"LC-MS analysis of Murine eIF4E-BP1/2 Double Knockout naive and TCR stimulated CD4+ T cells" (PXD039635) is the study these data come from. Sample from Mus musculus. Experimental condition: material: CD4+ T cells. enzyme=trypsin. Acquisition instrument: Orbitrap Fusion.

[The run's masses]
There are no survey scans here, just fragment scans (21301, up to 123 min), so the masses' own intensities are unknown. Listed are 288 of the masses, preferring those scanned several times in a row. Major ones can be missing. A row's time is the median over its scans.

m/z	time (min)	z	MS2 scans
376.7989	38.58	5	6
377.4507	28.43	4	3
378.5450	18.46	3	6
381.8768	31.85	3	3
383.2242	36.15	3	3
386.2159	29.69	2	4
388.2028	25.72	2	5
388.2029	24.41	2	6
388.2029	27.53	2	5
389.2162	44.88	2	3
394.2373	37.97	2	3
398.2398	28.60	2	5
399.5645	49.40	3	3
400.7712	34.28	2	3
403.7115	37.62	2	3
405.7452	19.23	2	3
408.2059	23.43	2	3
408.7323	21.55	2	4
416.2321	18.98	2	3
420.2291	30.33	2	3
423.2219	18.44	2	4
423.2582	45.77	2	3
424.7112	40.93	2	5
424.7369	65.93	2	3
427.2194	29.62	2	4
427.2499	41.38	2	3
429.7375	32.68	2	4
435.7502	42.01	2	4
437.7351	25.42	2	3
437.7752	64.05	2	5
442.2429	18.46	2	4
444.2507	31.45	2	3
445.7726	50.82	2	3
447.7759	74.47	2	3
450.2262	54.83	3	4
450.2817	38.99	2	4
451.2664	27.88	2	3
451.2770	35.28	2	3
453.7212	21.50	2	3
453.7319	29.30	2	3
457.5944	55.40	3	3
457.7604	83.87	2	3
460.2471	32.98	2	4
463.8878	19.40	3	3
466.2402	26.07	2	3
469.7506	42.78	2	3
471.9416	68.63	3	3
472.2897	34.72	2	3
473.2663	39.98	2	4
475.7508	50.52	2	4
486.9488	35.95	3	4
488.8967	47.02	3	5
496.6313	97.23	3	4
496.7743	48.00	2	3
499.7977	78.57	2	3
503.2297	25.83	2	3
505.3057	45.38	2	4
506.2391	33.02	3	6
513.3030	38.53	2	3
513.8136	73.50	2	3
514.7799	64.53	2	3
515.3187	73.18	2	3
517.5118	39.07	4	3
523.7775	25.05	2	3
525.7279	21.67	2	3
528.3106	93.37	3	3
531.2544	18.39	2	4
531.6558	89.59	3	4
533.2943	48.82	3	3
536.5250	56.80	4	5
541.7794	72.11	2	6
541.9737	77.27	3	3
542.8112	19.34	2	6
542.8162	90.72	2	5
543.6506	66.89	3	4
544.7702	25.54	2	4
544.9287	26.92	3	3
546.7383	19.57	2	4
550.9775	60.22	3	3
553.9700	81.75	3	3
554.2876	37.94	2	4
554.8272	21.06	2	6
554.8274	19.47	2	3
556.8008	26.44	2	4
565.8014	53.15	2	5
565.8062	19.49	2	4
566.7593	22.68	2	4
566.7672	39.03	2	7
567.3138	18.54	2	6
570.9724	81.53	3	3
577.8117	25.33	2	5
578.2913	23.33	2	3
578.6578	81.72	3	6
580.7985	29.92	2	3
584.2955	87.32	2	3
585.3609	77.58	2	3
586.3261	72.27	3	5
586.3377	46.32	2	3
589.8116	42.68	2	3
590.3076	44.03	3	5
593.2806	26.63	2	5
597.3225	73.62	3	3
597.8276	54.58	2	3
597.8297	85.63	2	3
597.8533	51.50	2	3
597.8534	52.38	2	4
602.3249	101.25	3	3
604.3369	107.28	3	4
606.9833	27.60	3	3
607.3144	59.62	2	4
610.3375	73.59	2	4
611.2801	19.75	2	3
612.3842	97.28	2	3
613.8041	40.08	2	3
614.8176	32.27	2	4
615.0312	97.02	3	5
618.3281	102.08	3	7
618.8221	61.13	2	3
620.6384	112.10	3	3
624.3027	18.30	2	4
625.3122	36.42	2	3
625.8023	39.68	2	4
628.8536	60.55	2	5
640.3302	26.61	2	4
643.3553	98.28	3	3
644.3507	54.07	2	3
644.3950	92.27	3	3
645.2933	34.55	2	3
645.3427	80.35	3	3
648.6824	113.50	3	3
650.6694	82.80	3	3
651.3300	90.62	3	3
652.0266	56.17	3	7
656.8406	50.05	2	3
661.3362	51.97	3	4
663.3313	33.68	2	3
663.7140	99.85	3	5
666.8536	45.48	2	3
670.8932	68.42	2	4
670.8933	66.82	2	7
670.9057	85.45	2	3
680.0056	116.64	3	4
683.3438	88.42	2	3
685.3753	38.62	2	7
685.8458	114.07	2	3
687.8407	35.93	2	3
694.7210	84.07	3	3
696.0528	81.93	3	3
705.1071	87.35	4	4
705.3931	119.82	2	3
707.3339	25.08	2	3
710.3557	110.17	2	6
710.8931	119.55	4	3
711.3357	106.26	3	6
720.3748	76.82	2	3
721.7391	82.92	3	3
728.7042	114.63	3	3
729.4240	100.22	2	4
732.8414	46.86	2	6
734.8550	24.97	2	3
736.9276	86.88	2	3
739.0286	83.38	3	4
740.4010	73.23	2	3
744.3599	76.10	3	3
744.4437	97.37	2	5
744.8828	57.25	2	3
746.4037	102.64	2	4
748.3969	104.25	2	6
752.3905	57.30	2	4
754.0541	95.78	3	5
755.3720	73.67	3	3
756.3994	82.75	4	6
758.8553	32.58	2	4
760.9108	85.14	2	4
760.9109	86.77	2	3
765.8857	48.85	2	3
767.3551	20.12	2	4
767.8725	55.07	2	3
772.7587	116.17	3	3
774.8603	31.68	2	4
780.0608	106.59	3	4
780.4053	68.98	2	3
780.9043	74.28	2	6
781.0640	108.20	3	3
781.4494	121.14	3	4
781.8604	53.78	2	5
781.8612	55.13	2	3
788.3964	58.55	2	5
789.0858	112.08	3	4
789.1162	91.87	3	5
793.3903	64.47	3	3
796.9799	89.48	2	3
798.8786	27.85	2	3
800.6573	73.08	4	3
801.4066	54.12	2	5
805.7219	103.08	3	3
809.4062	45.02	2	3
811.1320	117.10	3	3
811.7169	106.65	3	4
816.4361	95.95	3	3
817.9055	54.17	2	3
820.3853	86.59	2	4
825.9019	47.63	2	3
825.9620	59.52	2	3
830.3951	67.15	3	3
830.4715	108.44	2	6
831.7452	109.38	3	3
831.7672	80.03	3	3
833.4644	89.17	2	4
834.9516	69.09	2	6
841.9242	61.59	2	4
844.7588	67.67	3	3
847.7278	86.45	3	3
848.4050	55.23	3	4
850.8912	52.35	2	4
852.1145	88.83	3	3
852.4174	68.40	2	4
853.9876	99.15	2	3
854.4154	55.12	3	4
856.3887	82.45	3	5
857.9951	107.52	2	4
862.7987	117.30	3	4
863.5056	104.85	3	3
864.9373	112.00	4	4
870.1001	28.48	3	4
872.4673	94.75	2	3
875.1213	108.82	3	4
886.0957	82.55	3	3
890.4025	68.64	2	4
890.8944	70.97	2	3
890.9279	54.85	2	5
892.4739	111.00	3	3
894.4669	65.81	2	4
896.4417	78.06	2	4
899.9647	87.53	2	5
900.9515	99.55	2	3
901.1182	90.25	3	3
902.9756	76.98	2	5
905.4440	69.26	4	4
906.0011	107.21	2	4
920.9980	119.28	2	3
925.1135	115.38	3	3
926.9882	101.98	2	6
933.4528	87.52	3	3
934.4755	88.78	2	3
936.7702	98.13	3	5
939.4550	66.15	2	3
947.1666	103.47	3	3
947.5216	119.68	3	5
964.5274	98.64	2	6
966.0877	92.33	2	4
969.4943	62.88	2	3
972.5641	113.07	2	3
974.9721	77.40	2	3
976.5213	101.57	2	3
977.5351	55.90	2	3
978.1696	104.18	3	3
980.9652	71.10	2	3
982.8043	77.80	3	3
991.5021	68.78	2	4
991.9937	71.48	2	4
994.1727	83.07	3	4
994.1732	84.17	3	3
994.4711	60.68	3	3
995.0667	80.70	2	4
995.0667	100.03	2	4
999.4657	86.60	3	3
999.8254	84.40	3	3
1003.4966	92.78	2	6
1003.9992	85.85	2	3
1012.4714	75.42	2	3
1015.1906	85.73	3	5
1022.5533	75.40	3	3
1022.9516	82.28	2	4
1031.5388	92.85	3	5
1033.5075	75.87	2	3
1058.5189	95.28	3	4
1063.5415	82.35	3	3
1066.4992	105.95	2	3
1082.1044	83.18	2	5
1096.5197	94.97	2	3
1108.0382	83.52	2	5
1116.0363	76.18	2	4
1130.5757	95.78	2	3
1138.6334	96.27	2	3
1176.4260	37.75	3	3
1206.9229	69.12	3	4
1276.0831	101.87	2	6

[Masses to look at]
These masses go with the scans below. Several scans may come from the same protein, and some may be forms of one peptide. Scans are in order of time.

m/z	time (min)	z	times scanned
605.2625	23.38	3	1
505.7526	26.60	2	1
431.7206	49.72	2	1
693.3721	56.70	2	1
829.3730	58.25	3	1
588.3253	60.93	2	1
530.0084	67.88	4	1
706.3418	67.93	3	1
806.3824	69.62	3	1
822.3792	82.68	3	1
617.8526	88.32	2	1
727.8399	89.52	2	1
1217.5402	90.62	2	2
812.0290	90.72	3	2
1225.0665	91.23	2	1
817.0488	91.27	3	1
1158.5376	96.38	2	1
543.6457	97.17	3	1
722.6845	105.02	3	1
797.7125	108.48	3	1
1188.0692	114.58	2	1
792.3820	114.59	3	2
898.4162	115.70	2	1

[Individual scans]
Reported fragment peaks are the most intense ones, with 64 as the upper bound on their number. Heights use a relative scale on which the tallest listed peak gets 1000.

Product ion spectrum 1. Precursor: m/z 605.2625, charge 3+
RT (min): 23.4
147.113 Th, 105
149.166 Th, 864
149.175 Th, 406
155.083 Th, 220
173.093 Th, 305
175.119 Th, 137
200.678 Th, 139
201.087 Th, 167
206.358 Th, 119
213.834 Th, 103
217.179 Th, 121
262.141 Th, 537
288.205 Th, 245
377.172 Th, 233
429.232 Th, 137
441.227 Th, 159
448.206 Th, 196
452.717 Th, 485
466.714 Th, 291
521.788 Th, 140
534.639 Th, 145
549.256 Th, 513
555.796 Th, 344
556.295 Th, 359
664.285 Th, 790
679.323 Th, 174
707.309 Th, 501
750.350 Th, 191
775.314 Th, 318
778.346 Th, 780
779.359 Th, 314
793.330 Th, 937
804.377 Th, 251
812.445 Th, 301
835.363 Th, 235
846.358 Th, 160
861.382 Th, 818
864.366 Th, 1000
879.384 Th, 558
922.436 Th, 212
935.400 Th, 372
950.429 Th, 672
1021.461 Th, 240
Assigned peaks:
y1 +K	147.113
y2 +D	262.141
y3 +D	377.172
y4 +A	448.206
y5 +T	549.256
y6 +D	664.285
y7 +E	793.330
y8 +A	864.366
y9 +A	935.400
b5	707.309
b6 +A	778.346
b7 +T	879.384
b8 +A	950.429
b9 +A	1021.461
y7-H2O	775.314
y8-H2O	846.358
b7-H2O	861.382
b8-H2O^2	466.714
a6	750.350
a8	922.436
int AT-H2O	155.083
int AT	173.093
int EA	201.087
Candidates:
  YREEEATAAEDTADDK | confident
From: Beta-catenin-like protein 1 (Ctnnbl1, Q9CWL8)

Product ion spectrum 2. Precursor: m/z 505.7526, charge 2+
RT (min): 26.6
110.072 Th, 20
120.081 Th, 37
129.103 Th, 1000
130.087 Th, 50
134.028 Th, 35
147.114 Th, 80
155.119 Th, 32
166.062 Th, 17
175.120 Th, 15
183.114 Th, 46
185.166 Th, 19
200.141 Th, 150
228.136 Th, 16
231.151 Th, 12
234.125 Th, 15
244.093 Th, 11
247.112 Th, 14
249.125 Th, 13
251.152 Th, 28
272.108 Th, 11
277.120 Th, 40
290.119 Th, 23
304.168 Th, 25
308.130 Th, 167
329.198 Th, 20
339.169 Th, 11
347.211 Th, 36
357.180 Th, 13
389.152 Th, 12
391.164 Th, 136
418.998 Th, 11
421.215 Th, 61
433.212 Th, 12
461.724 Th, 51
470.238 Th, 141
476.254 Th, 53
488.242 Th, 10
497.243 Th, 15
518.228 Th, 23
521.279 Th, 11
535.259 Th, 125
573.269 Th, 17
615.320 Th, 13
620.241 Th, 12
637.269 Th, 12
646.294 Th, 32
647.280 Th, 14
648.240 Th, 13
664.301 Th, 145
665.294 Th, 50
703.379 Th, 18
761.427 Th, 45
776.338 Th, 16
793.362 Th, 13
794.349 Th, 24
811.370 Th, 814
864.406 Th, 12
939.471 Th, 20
Assigned peaks:
y1 +K	147.114
y2 +C[Carboxymethyl]	308.130
y3 +L	421.215
y4 +N	535.259
y5 +E	664.301
y6 +F	811.370
y7 +K	939.471
y7^2	470.238
b2 +AK	200.141
b3 +F	347.211
b4 +E	476.254
b6 +NL	703.379
b7 +C[Carboxymethyl]	864.406
y1-H2O	129.103
y1-NH3	130.087
y2-H2O	290.119
y4-NH3	518.228
y5-H2O	646.294
y5-NH3	647.280
y6-H2O	793.362
y6-NH3	794.349
y7-NH3^2	461.724
b2-NH3	183.114
b3-H2O	329.198
b5-NH3	573.269
parent-NH3^2	497.243
int NL	228.136
int EN	244.093
int FE-CO	249.125
int FE	277.120
int ENL-H2O	339.169
int ENL	357.180
int NLC[Carboxymethyl]	389.152
int FEN	391.164
imm F	120.081
Candidates:
  AKFENLC[Carboxymethyl]K | confident
From: Heat shock protein HSP 90-beta (Hsp90ab1, P11499)

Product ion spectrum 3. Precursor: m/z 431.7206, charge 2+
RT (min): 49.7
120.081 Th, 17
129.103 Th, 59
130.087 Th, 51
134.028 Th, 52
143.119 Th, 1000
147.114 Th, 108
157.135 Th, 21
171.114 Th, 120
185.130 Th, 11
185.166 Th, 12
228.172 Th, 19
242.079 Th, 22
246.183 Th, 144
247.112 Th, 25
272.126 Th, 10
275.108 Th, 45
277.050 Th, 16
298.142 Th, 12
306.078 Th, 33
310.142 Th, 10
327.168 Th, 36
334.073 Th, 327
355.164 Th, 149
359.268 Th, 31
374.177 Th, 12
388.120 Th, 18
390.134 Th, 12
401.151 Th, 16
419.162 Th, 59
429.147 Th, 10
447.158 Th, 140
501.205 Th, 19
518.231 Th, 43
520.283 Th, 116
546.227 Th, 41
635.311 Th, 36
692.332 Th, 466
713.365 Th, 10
Assigned peaks:
y1 +K	147.114
y2 +V	246.183
y3 +L	359.268
y4 +C[Carboxymethyl]	520.283
y5 +D	635.311
y6 +G	692.332
b2 +GL	171.114
y1-H2O	129.103
y1-NH3	130.087
y2-H2O	228.172
a2	143.119
int C[Carboxymethyl]L-CO	247.112
int C[Carboxymethyl]L	275.108
int DC[Carboxymethyl]	277.050
int GDC[Carboxymethyl]	334.073
int C[Carboxymethyl]LV	374.177
int DC[Carboxymethyl]L	390.134
int LGDC[Carboxymethyl]	447.158
Candidates:
  GLGDC[Carboxymethyl]LVK | confident
From: ADP/ATP translocase 2 (Slc25a5, P51881)

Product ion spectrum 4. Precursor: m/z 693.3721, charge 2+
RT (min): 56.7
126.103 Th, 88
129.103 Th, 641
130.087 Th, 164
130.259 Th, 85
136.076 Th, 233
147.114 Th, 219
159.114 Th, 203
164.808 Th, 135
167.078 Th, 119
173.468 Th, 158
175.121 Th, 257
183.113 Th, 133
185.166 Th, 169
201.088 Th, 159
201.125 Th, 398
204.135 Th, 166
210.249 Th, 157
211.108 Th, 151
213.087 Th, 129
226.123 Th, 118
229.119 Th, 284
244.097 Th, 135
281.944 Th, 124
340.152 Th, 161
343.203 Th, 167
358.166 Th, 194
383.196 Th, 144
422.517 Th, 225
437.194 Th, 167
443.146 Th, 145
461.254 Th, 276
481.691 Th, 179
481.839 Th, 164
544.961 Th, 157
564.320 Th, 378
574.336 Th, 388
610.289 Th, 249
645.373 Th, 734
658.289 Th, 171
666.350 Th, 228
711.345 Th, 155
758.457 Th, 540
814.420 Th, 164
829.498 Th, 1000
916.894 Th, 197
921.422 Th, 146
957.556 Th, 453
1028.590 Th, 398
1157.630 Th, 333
Assigned peaks:
y1 +R	175.121
y4 +ATN	461.254
y5 +L	574.336
y6 +A	645.373
y7 +L	758.457
y8 +A	829.498
y9 +Q	957.556
y10 +A	1028.590
y11 +E	1157.630
b2 +EV	229.119
b3 +E	358.166
b2-H2O	211.108
b3-H2O	340.152
b6-H2O	610.289
a2	201.125
int EA	201.088
Candidates:
  EVEAQALALATNR | confident
From: Nucleolar protein 9 (Nop9, Q8BMC4)

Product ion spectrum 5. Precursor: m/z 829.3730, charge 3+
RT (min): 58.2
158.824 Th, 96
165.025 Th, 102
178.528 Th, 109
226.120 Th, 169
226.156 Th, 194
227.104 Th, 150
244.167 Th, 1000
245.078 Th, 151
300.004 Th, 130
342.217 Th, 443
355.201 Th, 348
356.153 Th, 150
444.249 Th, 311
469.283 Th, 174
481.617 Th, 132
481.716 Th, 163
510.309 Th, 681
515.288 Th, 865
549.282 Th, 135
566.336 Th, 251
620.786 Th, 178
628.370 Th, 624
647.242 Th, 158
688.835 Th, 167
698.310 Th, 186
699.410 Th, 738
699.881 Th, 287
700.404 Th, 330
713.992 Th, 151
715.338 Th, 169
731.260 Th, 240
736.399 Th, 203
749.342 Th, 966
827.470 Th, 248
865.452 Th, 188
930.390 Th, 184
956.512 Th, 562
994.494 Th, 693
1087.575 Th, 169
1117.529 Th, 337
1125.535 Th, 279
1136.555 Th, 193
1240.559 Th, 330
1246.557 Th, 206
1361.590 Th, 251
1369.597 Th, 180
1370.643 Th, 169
Assigned peaks:
y2 +PK	244.167
y4 +AE	444.249
y5 +A	515.288
y6 +L	628.370
y7 +A	699.410
y8 +Q	827.470
y9 +E	956.512
y10 +C[Carboxymethyl]	1117.529
y11 +E	1246.557
y12 +D	1361.590
b4	342.217
b6 +PA	510.309
b8 +PE	736.399
b9 +E	865.452
b10 +E	994.494
b11 +M	1125.535
b12 +D	1240.559
b12^2	620.786
b13 +E	1369.597
y2-H2O	226.156
y3-H2O	355.201
int PE	227.104
int DE	245.078
int PEEEMD	731.260
Candidates:
  KAAAPAPEEEMDEC[Carboxymethyl]EQALAAEPK | confident
From: Elongation factor 1-gamma (Eef1g, Q9D8N0)

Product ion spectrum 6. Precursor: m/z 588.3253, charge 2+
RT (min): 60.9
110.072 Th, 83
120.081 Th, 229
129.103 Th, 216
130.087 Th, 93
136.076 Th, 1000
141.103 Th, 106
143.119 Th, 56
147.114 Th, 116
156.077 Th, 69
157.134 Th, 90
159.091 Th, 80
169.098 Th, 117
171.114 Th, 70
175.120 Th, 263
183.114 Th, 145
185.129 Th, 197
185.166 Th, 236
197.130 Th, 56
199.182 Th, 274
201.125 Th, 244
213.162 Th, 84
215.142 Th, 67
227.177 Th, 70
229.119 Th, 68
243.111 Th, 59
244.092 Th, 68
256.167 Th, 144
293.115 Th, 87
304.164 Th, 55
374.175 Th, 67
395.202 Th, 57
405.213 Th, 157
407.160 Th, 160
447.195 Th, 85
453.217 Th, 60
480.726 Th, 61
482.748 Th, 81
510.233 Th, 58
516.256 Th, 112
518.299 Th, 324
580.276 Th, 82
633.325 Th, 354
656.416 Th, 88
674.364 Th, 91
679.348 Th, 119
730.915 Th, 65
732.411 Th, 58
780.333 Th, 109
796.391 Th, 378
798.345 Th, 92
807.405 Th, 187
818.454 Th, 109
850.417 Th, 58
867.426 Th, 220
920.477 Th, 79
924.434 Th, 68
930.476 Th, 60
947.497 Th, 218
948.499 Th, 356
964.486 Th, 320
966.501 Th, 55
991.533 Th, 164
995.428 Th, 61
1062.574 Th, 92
Assigned peaks:
y1 +R	175.120
y2 +E	304.164
y4 +EF	580.276
y5 +V	679.348
y6 +Q	807.405
y8 +AL	991.533
y9 +A	1062.574
b2 +IA	185.129
b3 +A	256.167
y6-H2O^2	395.202
a2	157.134
imm F	120.081
Candidates:
  IAALQVEFER | confident
From: Peroxisomal targeting signal 1 receptor (Pex5, O09012)

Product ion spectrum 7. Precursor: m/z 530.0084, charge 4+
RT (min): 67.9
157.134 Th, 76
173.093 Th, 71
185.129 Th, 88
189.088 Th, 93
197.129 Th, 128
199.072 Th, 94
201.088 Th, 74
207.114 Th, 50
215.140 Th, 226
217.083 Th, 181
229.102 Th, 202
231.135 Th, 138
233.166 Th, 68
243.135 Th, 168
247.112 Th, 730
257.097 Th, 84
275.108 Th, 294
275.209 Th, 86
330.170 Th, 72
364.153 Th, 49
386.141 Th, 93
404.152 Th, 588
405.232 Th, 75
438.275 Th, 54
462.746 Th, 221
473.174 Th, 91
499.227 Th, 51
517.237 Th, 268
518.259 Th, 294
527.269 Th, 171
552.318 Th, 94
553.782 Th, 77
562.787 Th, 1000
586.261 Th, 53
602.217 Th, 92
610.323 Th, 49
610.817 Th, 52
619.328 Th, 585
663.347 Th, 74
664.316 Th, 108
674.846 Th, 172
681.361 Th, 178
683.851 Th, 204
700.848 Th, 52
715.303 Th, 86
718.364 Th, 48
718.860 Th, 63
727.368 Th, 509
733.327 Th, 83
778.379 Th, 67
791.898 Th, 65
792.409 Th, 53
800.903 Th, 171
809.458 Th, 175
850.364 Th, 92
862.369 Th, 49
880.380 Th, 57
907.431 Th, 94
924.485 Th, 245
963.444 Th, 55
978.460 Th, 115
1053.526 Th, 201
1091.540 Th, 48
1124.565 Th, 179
Assigned peaks:
y2 +KK	275.209
y3 +Y	438.275
y4 +N	552.318
y5 +E	681.361
y6 +K	809.458
y6^2	405.232
y7 +D	924.485
y7^2	462.746
y8 +E	1053.526
y8^2	527.269
y9 +A	1124.565
y9^2	562.787
y10^2 +L	619.328
y11^2 +E	683.851
y12^2 +S	727.368
y13^2 +F	800.903
b2 +C[Carboxymethyl]L	275.108
b3 +E	404.152
b4 +L	517.237
b7 +FSE	880.380
y5-H2O	663.347
y8-H2O^2	518.259
y9-H2O^2	553.782
y10-H2O^2	610.323
y10-NH3^2	610.817
y11-H2O^2	674.846
y12-H2O^2	718.364
y12-NH3^2	718.860
y13-H2O^2	791.898
b2-H2O	257.097
b3-H2O	386.141
b4-H2O	499.227
b6-H2O	733.327
b7-H2O	862.369
a2	247.112
int LA-CO	157.134
int AE-CO	173.093
int LA	185.129
int SE-CO	189.088
int SE-H2O	199.072
int AE	201.088
int LE-CO	215.140
int SE	217.083
int LE	243.135
int SEL	330.170
int FSE	364.153
Candidates:
  C[Carboxymethyl]LELFSELAEDKENYKK | confident
From: Heat shock protein HSP 90-beta (Hsp90ab1, P11499)

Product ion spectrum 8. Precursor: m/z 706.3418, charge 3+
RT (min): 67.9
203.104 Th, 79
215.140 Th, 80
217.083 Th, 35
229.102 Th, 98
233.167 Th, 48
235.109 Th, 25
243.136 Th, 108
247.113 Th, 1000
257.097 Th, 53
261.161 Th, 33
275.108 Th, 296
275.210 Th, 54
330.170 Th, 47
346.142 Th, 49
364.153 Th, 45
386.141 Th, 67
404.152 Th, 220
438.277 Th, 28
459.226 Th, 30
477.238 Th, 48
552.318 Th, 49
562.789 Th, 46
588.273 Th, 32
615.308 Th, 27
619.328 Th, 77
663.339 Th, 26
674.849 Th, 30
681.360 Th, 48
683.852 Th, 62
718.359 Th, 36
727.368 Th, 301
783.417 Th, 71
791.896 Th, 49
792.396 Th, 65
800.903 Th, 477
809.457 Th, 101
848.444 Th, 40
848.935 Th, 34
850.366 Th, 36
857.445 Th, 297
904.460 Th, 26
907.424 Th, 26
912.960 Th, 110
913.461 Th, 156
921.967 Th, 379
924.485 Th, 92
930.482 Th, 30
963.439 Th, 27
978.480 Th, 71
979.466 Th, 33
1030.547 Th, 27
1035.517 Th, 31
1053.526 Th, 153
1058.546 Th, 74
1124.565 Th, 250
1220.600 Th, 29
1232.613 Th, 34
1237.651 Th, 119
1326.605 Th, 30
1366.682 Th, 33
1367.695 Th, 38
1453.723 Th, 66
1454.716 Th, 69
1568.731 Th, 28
Same neutral mass as scan 7, in a different charge state and at about the same time. Recurring here: scan 7's y7, y8, y9, y9^2, y10^2, y11^2, y12^2 and y13^2.
Assigned peaks:
y2 +KK	275.210
y3 +Y	438.277
y4 +N	552.318
y5 +E	681.360
y6 +K	809.457
y7 +D	924.485
y8 +E	1053.526
y9 +A	1124.565
y9^2	562.789
y10 +L	1237.651
y10^2	619.328
y11^2 +E	683.852
y12 +S	1453.723
y12^2	727.368
y13^2 +F	800.903
y14^2 +L	857.445
y15^2 +E	921.967
b2 +C[Carboxymethyl]L	275.108
b3 +E	404.152
y8-H2O	1035.517
y11-H2O^2	674.849
y12-H2O^2	718.359
y13-H2O^2	791.896
y13-NH3^2	792.396
y14-H2O^2	848.444
y14-NH3^2	848.935
y15-H2O^2	912.960
y15-NH3^2	913.461
b2-H2O	257.097
b3-H2O	386.141
a2	247.113
int LE-CO	215.140
int SE	217.083
int LF-CO	233.167
int FS	235.109
int LE	243.136
int LF	261.161
int SEL	330.170
int FSE-H2O	346.142
int FSE	364.153
int ELFS	477.238
y12 iso1	1454.716
Candidates:
  C[Carboxymethyl]LELFSELAEDKENYKK | confident
From: Heat shock protein HSP 90-beta (Hsp90ab1, P11499)

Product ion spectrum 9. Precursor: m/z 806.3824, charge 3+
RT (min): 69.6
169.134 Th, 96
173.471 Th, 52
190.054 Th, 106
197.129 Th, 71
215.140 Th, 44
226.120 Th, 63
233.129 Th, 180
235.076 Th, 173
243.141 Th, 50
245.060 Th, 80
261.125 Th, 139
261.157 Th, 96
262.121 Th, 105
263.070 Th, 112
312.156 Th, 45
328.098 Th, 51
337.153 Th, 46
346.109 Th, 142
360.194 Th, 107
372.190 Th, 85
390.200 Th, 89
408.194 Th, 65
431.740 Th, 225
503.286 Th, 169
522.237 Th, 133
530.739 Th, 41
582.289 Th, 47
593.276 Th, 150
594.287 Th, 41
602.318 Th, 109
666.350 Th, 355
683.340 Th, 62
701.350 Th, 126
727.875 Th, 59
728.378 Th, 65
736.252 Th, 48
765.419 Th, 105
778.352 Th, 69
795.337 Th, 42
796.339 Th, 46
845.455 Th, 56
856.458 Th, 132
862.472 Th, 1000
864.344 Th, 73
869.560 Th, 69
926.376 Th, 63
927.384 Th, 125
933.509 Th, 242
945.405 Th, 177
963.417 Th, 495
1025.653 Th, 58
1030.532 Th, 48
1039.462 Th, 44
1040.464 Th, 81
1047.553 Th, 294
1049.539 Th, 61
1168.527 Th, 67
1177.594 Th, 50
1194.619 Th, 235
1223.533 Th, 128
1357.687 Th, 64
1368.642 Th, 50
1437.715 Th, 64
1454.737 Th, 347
Assigned peaks:
y2 +NK	261.157
y3 +E	390.200
y4 +L	503.286
y5 +Y	666.350
y6 +V	765.419
y7 +P	862.472
y7^2	431.740
y8 +A	933.509
y9 +N	1047.553
y10 +F	1194.619
y11 +Y	1357.687
y12 +P	1454.737
y12^2	727.875
b2 +C[Carboxymethyl]T	263.070
b6	736.252
b7 +K	864.344
b8 +V	963.417
b9^2 +P	530.739
b10 +Y	1223.533
b13^2 +FNA	778.352
y3-H2O	372.190
y4-H2O^2	243.141
y9-NH3	1030.532
y10-NH3	1177.594
y12-NH3	1437.715
b2-H2O	245.060
b3-H2O	346.109
b8-H2O	945.405
a2	235.076
int VP-CO	169.134
int VP	197.129
int PY-CO	233.129
int PY	261.125
int FN	262.121
int VPY	360.194
int PYF	408.194
int PYFN	522.237
int PYFNA	593.276
int PVYLE	602.318
y12^2 iso1	728.378
Candidates:
  C[Carboxymethyl]TTEENKVPYFNAPVYLENK | confident
From: H/ACA ribonucleoprotein complex subunit 1 (Gar1, Q9CY66)

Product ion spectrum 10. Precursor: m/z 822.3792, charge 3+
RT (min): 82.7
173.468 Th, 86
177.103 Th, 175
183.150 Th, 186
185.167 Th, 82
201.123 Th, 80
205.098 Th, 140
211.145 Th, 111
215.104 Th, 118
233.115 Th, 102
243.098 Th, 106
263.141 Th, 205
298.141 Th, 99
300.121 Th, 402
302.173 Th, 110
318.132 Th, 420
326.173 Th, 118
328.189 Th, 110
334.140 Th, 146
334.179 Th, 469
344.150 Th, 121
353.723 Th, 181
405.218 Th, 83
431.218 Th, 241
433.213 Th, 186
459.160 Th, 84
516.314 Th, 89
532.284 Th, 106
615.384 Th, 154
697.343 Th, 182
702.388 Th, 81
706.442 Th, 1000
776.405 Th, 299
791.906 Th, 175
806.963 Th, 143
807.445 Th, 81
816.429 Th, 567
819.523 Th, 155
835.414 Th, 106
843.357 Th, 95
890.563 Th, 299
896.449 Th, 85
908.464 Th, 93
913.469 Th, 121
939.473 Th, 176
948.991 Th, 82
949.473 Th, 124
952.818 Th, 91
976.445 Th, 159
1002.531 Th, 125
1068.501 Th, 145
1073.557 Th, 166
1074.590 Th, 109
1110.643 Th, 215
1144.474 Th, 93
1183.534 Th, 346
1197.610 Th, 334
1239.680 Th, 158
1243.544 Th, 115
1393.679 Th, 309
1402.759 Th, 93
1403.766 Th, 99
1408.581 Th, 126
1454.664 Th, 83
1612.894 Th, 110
Assigned peaks:
y4	516.314
y5 +V	615.384
y6 +C[Carboxymethyl]	776.405
y7 +Y	939.473
y8 +E	1068.501
y9 +D	1183.534
y11 +PI	1393.679
y11^2	697.343
b2 +GF	205.098
b3 +E	334.140
b4 +V	433.213
b5 +V	532.284
a2	177.103
a4	405.218
int PID	326.173
int EVV	328.189
Candidates:
  GFEVVYM[Oxidation]TEPIDEYC[Carboxymethyl]VQQLK | confident
From: Heat shock protein HSP 90-beta (Hsp90ab1, P11499)

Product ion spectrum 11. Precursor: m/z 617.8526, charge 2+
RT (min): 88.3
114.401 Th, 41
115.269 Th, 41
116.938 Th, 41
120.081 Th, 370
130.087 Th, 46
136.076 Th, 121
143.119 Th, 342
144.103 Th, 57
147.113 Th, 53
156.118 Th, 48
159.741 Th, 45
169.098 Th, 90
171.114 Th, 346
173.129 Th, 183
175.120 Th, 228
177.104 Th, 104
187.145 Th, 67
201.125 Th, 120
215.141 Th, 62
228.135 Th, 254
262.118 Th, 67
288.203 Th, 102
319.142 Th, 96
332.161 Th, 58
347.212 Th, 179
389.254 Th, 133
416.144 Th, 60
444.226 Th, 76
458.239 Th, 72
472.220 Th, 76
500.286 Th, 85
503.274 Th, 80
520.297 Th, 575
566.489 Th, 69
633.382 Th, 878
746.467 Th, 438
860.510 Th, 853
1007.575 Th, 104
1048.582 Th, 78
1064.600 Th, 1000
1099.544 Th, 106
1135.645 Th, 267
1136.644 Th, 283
Assigned peaks:
y1 +R	175.120
y2 +L	288.203
y3 +T	389.254
y4 +M	520.297
y5 +L	633.382
y6 +L	746.467
y7 +N	860.510
y8 +F	1007.575
y9 +G	1064.600
y10 +A	1135.645
b2 +VA	171.114
b3 +G	228.135
y4-NH3	503.274
b5-NH3	472.220
a2	143.119
int TL-CO	187.145
int TL	215.141
int FN	262.118
int GFN	319.142
imm F	120.081
y10 iso1	1136.644
Candidates:
  VAGFNLLMTLR | confident
From: T-cell receptor alpha chain constant (Trac, P01849)

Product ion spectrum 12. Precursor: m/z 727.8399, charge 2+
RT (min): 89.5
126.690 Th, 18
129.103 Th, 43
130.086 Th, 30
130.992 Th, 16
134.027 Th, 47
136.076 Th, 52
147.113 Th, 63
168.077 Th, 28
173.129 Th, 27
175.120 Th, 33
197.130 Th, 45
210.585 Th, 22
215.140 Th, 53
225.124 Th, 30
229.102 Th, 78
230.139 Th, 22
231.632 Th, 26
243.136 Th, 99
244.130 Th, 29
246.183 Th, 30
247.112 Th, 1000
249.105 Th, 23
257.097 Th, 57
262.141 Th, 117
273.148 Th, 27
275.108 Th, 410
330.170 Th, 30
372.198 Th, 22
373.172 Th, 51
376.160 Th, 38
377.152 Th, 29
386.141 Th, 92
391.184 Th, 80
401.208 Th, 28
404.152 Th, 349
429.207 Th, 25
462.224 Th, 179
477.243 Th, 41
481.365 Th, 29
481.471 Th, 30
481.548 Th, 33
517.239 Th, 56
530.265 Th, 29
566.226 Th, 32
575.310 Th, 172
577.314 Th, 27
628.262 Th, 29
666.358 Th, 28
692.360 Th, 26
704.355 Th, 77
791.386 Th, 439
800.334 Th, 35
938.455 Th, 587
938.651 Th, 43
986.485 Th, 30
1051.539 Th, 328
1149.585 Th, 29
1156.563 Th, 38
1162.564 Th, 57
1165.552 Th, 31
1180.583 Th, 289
Compared with scan 8, the neutral mass is about 662.34 Da lighter. Shared peaks include scan 8's b2 and b3. Shifted by that mass: scan 8's y6 to 147.113 (y1 here), y7 to 262.141 (y2 here), y8 to 391.184 (y3 here), y9 to 462.224 (y4 here), y10 to 575.310 (y5 here).
Assigned peaks:
y1 +K	147.113
y2 +D	262.141
y3 +E	391.184
y4 +A	462.224
y5 +L	575.310
y6 +E	704.355
y7 +S	791.386
y8 +F	938.455
y9 +L	1051.539
y10 +E	1180.583
b2 +C[Carboxymethyl]L	275.108
b3 +E	404.152
b4 +L	517.239
y1-H2O	129.103
y1-NH3	130.086
y2-H2O	244.130
y3-H2O	373.172
y10-H2O	1162.564
b2-H2O	257.097
b3-H2O	386.141
a1	134.027
a2	247.112
a3	376.160
int LE-CO	215.140
int LE-H2O	225.124
int LE	243.136
int SEL	330.170
int SELA	401.208
Candidates:
  C[Carboxymethyl]LELFSELAEDK | confident
From: Heat shock protein HSP 90-beta (Hsp90ab1, P11499)

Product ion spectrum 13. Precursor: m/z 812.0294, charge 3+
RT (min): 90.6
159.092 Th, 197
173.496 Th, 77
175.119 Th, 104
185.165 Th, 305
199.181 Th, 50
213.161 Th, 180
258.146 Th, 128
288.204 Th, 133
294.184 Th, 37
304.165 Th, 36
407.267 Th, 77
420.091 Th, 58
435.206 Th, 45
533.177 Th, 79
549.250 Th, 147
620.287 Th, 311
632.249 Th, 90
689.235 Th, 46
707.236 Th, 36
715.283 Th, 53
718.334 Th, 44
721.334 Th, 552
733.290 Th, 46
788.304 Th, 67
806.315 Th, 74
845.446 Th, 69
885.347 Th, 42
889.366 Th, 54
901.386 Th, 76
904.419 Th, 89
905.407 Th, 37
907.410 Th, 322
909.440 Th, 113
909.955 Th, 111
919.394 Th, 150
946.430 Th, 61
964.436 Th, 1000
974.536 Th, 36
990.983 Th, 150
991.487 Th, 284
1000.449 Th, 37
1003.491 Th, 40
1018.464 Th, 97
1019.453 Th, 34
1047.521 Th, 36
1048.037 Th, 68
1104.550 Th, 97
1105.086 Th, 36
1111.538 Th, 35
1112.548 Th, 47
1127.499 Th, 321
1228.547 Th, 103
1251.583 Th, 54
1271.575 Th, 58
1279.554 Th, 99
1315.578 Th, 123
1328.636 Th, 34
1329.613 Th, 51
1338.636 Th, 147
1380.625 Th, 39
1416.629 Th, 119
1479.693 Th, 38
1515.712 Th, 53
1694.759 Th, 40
Assigned peaks:
y1 +R	175.119
y2 +E	304.165
y3 +M	435.206
y4 +N	549.250
y5 +A	620.287
y6 +T	721.334
y7 +W	907.410
y8 +G	964.436
y9 +Y	1127.499
y10 +T	1228.547
y11 +S	1315.578
y12 +T	1416.629
y13 +V	1515.712
b2 +LV	213.161
b7	806.315
b8 +I	919.394
b9 +V	1018.464
y8-H2O	946.430
b7-H2O	788.304
b8-H2O	901.386
b9-H2O	1000.449
a2	185.165
int PC[Carboxymethyl]C[Carboxymethyl]	420.091
int PC[Carboxymethyl]C[Carboxymethyl]I	533.177
int PC[Carboxymethyl]C[Carboxymethyl]IV	632.249
int PC[Carboxymethyl]C[Carboxymethyl]IVT	733.290
imm W	159.092
Candidates:
  LVSSPC[Carboxymethyl]C[Carboxymethyl]IVTSTYGWTANMER | confident
From: Heat shock protein HSP 90-beta (Hsp90ab1, P11499)

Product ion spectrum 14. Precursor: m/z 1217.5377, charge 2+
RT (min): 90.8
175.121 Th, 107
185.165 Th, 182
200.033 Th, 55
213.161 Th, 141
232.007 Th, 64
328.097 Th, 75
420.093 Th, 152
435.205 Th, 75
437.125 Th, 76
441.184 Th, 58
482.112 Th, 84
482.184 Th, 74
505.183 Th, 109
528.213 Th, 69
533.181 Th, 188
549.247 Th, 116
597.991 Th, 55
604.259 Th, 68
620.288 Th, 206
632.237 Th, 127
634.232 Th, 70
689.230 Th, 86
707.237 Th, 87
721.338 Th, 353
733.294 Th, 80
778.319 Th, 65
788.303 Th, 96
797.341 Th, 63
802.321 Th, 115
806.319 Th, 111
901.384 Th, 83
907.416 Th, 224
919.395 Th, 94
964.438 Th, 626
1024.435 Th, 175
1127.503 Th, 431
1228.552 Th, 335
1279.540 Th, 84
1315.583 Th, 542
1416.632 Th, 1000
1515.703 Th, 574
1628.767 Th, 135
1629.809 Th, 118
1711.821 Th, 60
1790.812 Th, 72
The same neutral mass as scan 13, in a different charge state and at about the same time. Recurring here: that scan's y6, y7, y8, y9, y10, y11, y12 and y13.
Assigned peaks:
y1 +R	175.121
y3 +ME	435.205
y4 +N	549.247
y5 +A	620.288
y6 +T	721.338
y7 +W	907.416
y8 +G	964.438
y9 +Y	1127.503
y10 +T	1228.552
y11 +S	1315.583
y12 +T	1416.632
y13 +V	1515.703
y17^2	1024.435
b2 +LV	213.161
b7	806.319
b8 +I	919.395
b7-H2O	788.303
b8-H2O	901.384
a2	185.165
a7	778.319
int PC[Carboxymethyl]C[Carboxymethyl]	420.093
int PC[Carboxymethyl]C[Carboxymethyl]I	533.181
int PC[Carboxymethyl]C[Carboxymethyl]IVT	733.294
Candidates:
  LVSSPC[Carboxymethyl]C[Carboxymethyl]IVTSTYGWTANMER | confident
From: Heat shock protein HSP 90-beta (Hsp90ab1, P11499)

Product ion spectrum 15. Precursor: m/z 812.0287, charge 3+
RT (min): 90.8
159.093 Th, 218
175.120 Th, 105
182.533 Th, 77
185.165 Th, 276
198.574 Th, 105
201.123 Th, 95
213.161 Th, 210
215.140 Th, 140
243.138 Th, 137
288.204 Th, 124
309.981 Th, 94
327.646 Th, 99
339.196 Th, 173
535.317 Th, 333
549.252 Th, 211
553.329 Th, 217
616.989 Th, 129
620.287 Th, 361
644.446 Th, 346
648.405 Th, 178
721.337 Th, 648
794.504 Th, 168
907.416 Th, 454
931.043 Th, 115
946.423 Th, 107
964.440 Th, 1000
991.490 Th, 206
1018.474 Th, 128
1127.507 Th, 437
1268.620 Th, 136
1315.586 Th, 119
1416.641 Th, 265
The same precursor as scan 13 and at about the same time. Recurring here: that scan's y4, y5, y6, y7, y8, y9, y11 and y12.
Assigned peaks:
y1 +R	175.120
y4 +NME	549.252
y5 +A	620.287
y6 +T	721.337
y7 +W	907.416
y8 +G	964.440
y9 +Y	1127.507
y11 +ST	1315.586
y12 +T	1416.641
b2 +LV	213.161
b9	1018.474
y8-H2O	946.423
a2	185.165
int VT	201.123
imm W	159.093
Candidates:
  LVSSPC[Carboxymethyl]C[Carboxymethyl]IVTSTYGWTANMER | confident
From: Heat shock protein HSP 90-beta (Hsp90ab1, P11499)

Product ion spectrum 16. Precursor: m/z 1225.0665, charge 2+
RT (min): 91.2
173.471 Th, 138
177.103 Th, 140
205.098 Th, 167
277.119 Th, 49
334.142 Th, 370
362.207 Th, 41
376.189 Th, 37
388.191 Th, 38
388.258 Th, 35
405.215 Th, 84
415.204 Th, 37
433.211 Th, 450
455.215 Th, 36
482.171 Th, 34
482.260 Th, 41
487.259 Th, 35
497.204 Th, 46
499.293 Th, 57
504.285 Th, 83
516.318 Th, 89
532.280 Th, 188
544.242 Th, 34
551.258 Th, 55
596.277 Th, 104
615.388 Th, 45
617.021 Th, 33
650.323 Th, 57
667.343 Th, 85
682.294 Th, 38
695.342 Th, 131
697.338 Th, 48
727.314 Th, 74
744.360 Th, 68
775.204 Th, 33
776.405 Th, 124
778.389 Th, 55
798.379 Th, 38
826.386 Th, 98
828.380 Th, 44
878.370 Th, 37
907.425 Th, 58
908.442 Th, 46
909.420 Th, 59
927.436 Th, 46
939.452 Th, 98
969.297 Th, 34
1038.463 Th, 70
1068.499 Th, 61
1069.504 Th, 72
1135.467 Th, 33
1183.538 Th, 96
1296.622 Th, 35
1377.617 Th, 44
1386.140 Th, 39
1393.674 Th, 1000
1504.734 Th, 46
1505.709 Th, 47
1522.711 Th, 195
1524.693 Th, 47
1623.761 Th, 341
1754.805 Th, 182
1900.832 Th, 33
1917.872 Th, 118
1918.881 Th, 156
Compared with scan 10, this peptide measures about 16.00 Da lighter. Shared peaks include scan 10's y4, y5, y6, y7, y8, y9, y11 and y11^2.
Assigned peaks:
y3 +QLK	388.258
y4 +Q	516.318
y5 +V	615.388
y6 +C[Carboxymethyl]	776.405
y7 +Y	939.452
y8 +E	1068.499
y9 +D	1183.538
y10 +I	1296.622
y11 +P	1393.674
y11^2	697.338
y12 +E	1522.711
y13 +T	1623.761
y14 +M	1754.805
y15 +Y	1917.872
b2 +GF	205.098
b3 +E	334.142
b4 +V	433.211
b5 +V	532.280
b6 +Y	695.342
b7 +M	826.386
b8 +T	927.436
y4-NH3	499.293
y12-NH3	1505.709
y15-NH3	1900.832
b4-H2O	415.204
b8-H2O	909.420
b9-H2O	1038.463
a2	177.103
a4	405.215
a5	504.285
int FE	277.119
int VVY	362.207
int FEV	376.189
int EPID	455.215
y8 iso1	1069.504
y15 iso1	1918.881
Candidates:
  GFEVVYMTEPIDEYC[Carboxymethyl]VQQLK | confident
From: Heat shock protein HSP 90-beta (Hsp90ab1, P11499)

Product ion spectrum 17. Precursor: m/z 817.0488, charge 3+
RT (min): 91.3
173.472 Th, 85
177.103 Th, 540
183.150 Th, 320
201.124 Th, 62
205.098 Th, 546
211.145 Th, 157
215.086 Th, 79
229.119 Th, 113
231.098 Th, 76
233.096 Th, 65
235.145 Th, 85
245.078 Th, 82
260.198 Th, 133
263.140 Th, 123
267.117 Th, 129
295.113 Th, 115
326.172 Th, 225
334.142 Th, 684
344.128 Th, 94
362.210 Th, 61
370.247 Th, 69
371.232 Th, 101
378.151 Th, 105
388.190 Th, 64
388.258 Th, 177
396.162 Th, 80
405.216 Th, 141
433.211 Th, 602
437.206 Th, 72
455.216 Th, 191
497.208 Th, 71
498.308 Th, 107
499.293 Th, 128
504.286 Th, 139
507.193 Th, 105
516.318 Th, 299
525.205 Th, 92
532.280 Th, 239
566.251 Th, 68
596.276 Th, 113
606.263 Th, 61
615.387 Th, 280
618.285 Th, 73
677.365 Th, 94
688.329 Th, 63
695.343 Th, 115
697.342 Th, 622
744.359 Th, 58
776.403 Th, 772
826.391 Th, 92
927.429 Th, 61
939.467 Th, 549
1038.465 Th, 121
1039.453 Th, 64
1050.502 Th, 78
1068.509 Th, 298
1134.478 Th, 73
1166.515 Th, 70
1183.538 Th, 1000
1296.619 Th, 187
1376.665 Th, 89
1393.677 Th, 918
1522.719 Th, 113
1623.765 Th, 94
The same neutral mass as scan 16, at another charge and at about the same time. Shared peaks include that scan's y7, y8, y9, y10, y11, y11^2, y12 and y13.
Assigned peaks:
y2 +LK	260.198
y3 +Q	388.258
y4 +Q	516.318
y5 +V	615.387
y6 +C[Carboxymethyl]	776.403
y7 +Y	939.467
y8 +E	1068.509
y9 +D	1183.538
y10 +I	1296.619
y11 +P	1393.677
y11^2	697.342
y12 +E	1522.719
y13 +T	1623.765
b2 +GF	205.098
b3 +E	334.142
b4 +V	433.211
b5 +V	532.280
b6 +Y	695.343
b7 +M	826.391
b8 +T	927.429
y3-H2O	370.247
y3-NH3	371.232
y4-H2O	498.308
y4-NH3	499.293
y8-H2O	1050.502
y9-NH3	1166.515
b9-H2O	1038.465
a2	177.103
a4	405.216
a5	504.286
int PI-CO	183.150
int EV-CO	201.124
int PI	211.145
int MT-H2O	215.086
int EV	229.119
int TE	231.098
int MT	233.096
int VY-CO	235.145
int DE	245.078
int VY	263.140
int YM-CO	267.117
int YM	295.113
int PID	326.172
int VVY	362.210
int YMT-H2O	378.151
int YMT	396.162
int EPID	455.216
int YMTE	525.205
int PIDEY	618.285
Candidates:
  GFEVVYMTEPIDEYC[Carboxymethyl]VQQLK | confident
From: Heat shock protein HSP 90-beta (Hsp90ab1, P11499)

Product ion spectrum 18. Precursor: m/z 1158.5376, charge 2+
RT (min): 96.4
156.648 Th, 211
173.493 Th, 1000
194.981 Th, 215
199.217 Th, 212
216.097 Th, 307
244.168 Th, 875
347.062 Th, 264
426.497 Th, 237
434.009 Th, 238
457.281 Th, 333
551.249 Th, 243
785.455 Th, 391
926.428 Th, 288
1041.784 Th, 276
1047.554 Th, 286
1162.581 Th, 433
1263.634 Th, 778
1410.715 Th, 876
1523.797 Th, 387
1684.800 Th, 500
Assigned peaks:
y2 +PK	244.168
y4 +NV	457.281
y7 +SQI	785.455
y9 +FD	1047.554
y10 +D	1162.581
y11 +T	1263.634
y12 +F	1410.715
y13 +L	1523.797
y14 +C[Carboxymethyl]	1684.800
b2 +SQ	216.097
Candidates:
  SQDSTLC[Carboxymethyl]LFTDFDSQINVPK | confident
From: T-cell receptor alpha chain constant (Trac, P01849)

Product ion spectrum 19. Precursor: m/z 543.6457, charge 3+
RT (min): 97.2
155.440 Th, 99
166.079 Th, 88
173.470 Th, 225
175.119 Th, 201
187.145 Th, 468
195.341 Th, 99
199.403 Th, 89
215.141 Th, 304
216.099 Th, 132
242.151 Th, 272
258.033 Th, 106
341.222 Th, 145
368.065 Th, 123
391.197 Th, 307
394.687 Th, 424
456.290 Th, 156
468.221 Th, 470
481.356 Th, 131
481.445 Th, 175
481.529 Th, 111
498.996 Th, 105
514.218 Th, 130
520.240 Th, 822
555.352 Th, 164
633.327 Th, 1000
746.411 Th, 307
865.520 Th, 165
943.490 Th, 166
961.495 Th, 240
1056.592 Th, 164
Assigned peaks:
y1 +R	175.119
y3 +SE	391.197
y4 +E	520.240
y5 +L	633.327
y6 +L	746.411
y9 +GGT	961.495
b2 +TL	215.141
b4 +LQ	456.290
b5 +V	555.352
y9-H2O	943.490
y10-H2O	1056.592
b9-H2O	865.520
a2	187.145
int GGT	216.099
int LQ	242.151
int LQV	341.222
Candidates:
  TLLQVLGGTLLESER | confident
From: Nucleolar protein 9 (Nop9, Q8BMC4)

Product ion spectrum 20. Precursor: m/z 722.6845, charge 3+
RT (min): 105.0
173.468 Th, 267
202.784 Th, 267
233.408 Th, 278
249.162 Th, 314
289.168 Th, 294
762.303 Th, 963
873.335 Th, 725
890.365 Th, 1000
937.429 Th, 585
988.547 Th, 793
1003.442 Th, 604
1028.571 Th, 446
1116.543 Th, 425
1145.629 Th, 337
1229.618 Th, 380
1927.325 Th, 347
Assigned peaks:
y6	762.303
y7 +Q	890.365
y8 +L	1003.442
y9 +L	1116.543
y10 +I	1229.618
b8	937.429
y7-NH3	873.335
a2	249.162
Candidates:
  LYC[Carboxymethyl]SEVLAILLQDNDENR | probable
From: Beta-catenin-like protein 1 (Ctnnbl1, Q9CWL8)

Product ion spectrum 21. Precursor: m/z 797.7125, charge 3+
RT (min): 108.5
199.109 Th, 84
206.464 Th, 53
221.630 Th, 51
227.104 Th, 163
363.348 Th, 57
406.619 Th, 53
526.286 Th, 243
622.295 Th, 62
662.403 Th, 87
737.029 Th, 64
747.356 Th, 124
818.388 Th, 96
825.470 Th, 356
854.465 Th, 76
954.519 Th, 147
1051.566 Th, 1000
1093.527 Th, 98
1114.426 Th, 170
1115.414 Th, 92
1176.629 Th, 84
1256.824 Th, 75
Assigned peaks:
y5	662.403
y6 +Y	825.470
y7 +E	954.519
y8 +P	1051.566
y8^2	526.286
b5	622.295
b9	1114.426
int PE-CO	199.109
int PE	227.104
Candidates:
  VFIM[Oxidation]DSC[Carboxymethyl]DELIPEYLNFIR | probable
From: Heat shock protein HSP 90-beta (Hsp90ab1, P11499)

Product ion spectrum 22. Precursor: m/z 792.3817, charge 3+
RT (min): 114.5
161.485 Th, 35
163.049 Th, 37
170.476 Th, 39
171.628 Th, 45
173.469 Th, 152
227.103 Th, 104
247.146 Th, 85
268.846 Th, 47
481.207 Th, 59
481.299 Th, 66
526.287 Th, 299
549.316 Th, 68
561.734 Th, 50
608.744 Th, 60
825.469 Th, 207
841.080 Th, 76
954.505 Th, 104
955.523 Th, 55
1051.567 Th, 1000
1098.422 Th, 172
Relative to scan 21, the neutral mass is about 15.99 Da lighter. Recurring here: that scan's y6, y7, y8 and y8^2. Shifted by that mass: that scan's b9 to 1098.422.
Assigned peaks:
y4	549.316
y6 +YL	825.469
y7 +E	954.505
y8 +P	1051.567
y8^2	526.287
b2 +VF	247.146
b9	1098.422
int PE	227.103
Candidates:
  VFIMDSC[Carboxymethyl]DELIPEYLNFIR | probable
From: Heat shock protein HSP 90-beta (Hsp90ab1, P11499)

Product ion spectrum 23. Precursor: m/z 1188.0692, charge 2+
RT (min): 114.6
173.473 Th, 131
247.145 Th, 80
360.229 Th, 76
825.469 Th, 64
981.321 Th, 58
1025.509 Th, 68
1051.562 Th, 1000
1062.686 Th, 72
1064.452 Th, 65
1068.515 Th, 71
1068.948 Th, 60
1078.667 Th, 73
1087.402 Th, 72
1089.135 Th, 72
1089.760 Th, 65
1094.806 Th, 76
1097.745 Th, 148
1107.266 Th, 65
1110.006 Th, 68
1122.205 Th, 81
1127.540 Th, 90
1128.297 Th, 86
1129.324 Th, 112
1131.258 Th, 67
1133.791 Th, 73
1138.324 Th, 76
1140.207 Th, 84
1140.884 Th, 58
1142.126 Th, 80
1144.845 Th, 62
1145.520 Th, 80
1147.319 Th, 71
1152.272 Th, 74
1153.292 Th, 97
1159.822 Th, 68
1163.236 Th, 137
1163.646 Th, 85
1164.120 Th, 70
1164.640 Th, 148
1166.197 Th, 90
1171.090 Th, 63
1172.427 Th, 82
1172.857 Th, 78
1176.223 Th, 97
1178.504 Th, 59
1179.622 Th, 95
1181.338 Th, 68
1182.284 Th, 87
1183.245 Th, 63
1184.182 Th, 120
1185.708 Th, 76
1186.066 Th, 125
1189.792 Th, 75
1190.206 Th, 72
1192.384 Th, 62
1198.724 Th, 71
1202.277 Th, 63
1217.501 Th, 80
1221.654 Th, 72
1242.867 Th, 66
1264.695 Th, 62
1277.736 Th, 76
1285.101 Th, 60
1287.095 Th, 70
Same neutral mass as scan 22, in a different charge state and at about the same time. Shared peaks include scan 22's b2, y6 and y8.
Assigned peaks:
y6	825.469
y8 +PE	1051.562
y9 +I	1164.640
y10 +L	1277.736
b2 +VF	247.145
b3 +I	360.229
Candidates:
  VFIMDSC[Carboxymethyl]DELIPEYLNFIR | probable
From: Heat shock protein HSP 90-beta (Hsp90ab1, P11499)

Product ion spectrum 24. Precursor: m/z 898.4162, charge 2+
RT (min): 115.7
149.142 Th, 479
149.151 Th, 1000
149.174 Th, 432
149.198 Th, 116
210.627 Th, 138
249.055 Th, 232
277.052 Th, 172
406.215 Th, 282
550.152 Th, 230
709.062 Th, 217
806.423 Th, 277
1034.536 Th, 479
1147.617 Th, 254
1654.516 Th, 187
Assigned peaks:
y3 +MQK	406.215
y6 +WTL	806.423
y8 +DL	1034.536
y9 +L	1147.617
b2 +DC[Carboxymethyl]	277.052
b5 +GTD	550.152
a2	249.055
Candidates:
  DC[Carboxymethyl]GTDVLDLWTLMQK | probable
From: Isoamyl acetate-hydrolyzing esterase 1 homolog (Iah1, Q9DB29)

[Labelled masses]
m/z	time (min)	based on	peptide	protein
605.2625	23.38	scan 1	YREEEATAAEDTADDK	Ctnnbl1
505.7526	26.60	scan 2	AKFENLC[Carboxymethyl]K	Hsp90ab1
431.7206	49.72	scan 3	GLGDC[Carboxymethyl]LVK	Slc25a5
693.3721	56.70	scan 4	EVEAQALALATNR	Nop9
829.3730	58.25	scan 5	KAAAPAPEEEMDEC[Carboxymethyl]EQALAAEPK	Eef1g
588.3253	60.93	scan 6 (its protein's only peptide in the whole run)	IAALQVEFER	Pex5 (rests on one peptide)
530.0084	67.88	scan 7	C[Carboxymethyl]LELFSELAEDKENYKK	Hsp90ab1
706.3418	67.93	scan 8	C[Carboxymethyl]LELFSELAEDKENYKK	Hsp90ab1
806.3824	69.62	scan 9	C[Carboxymethyl]TTEENKVPYFNAPVYLENK	Gar1
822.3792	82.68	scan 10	GFEVVYM[Oxidation]TEPIDEYC[Carboxymethyl]VQQLK	Hsp90ab1
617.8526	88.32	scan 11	VAGFNLLMTLR	Trac
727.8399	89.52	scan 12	C[Carboxymethyl]LELFSELAEDK	Hsp90ab1
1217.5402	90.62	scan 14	LVSSPC[Carboxymethyl]C[Carboxymethyl]IVTSTYGWTANMER	Hsp90ab1
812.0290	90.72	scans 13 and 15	LVSSPC[Carboxymethyl]C[Carboxymethyl]IVTSTYGWTANMER	Hsp90ab1
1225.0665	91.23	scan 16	GFEVVYMTEPIDEYC[Carboxymethyl]VQQLK	Hsp90ab1
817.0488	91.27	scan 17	GFEVVYMTEPIDEYC[Carboxymethyl]VQQLK	Hsp90ab1
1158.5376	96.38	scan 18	SQDSTLC[Carboxymethyl]LFTDFDSQINVPK	Trac
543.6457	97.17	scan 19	TLLQVLGGTLLESER	Nop9
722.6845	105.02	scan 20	LYC[Carboxymethyl]SEVLAILLQDNDENR	Ctnnbl1
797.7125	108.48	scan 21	VFIM[Oxidation]DSC[Carboxymethyl]DELIPEYLNFIR	Hsp90ab1
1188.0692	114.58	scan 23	VFIMDSC[Carboxymethyl]DELIPEYLNFIR	Hsp90ab1
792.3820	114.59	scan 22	VFIMDSC[Carboxymethyl]DELIPEYLNFIR	Hsp90ab1
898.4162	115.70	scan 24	DC[Carboxymethyl]GTDVLDLWTLMQK	Iah1

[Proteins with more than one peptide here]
- Scans 1 and 20: 2 peptides of Beta-catenin-like protein 1 (Ctnnbl1, Q9CWL8). These scans cover residues 41-56 and 260-277 of its 563 residues.
- Scans 2, 7, 8, 10, 12, 13, 14, 15, 16, 17, 21, 22 and 23: 6 peptides of Heat shock protein HSP 90-beta (Hsp90ab1, P11499). These scans cover residues 360-378, 412-428, 507-526, 558-565 and 584-604 of its 724 residues.
- Scans 4 and 19: 2 peptides of Nucleolar protein 9 (Nop9, Q8BMC4). These scans cover residues 92-104 and 209-223 of its 636 residues.
- Scans 11 and 18: 2 peptides of T-cell receptor alpha chain constant (Trac, P01849). These scans cover residues 16-35 and 122-132 of its 136 residues.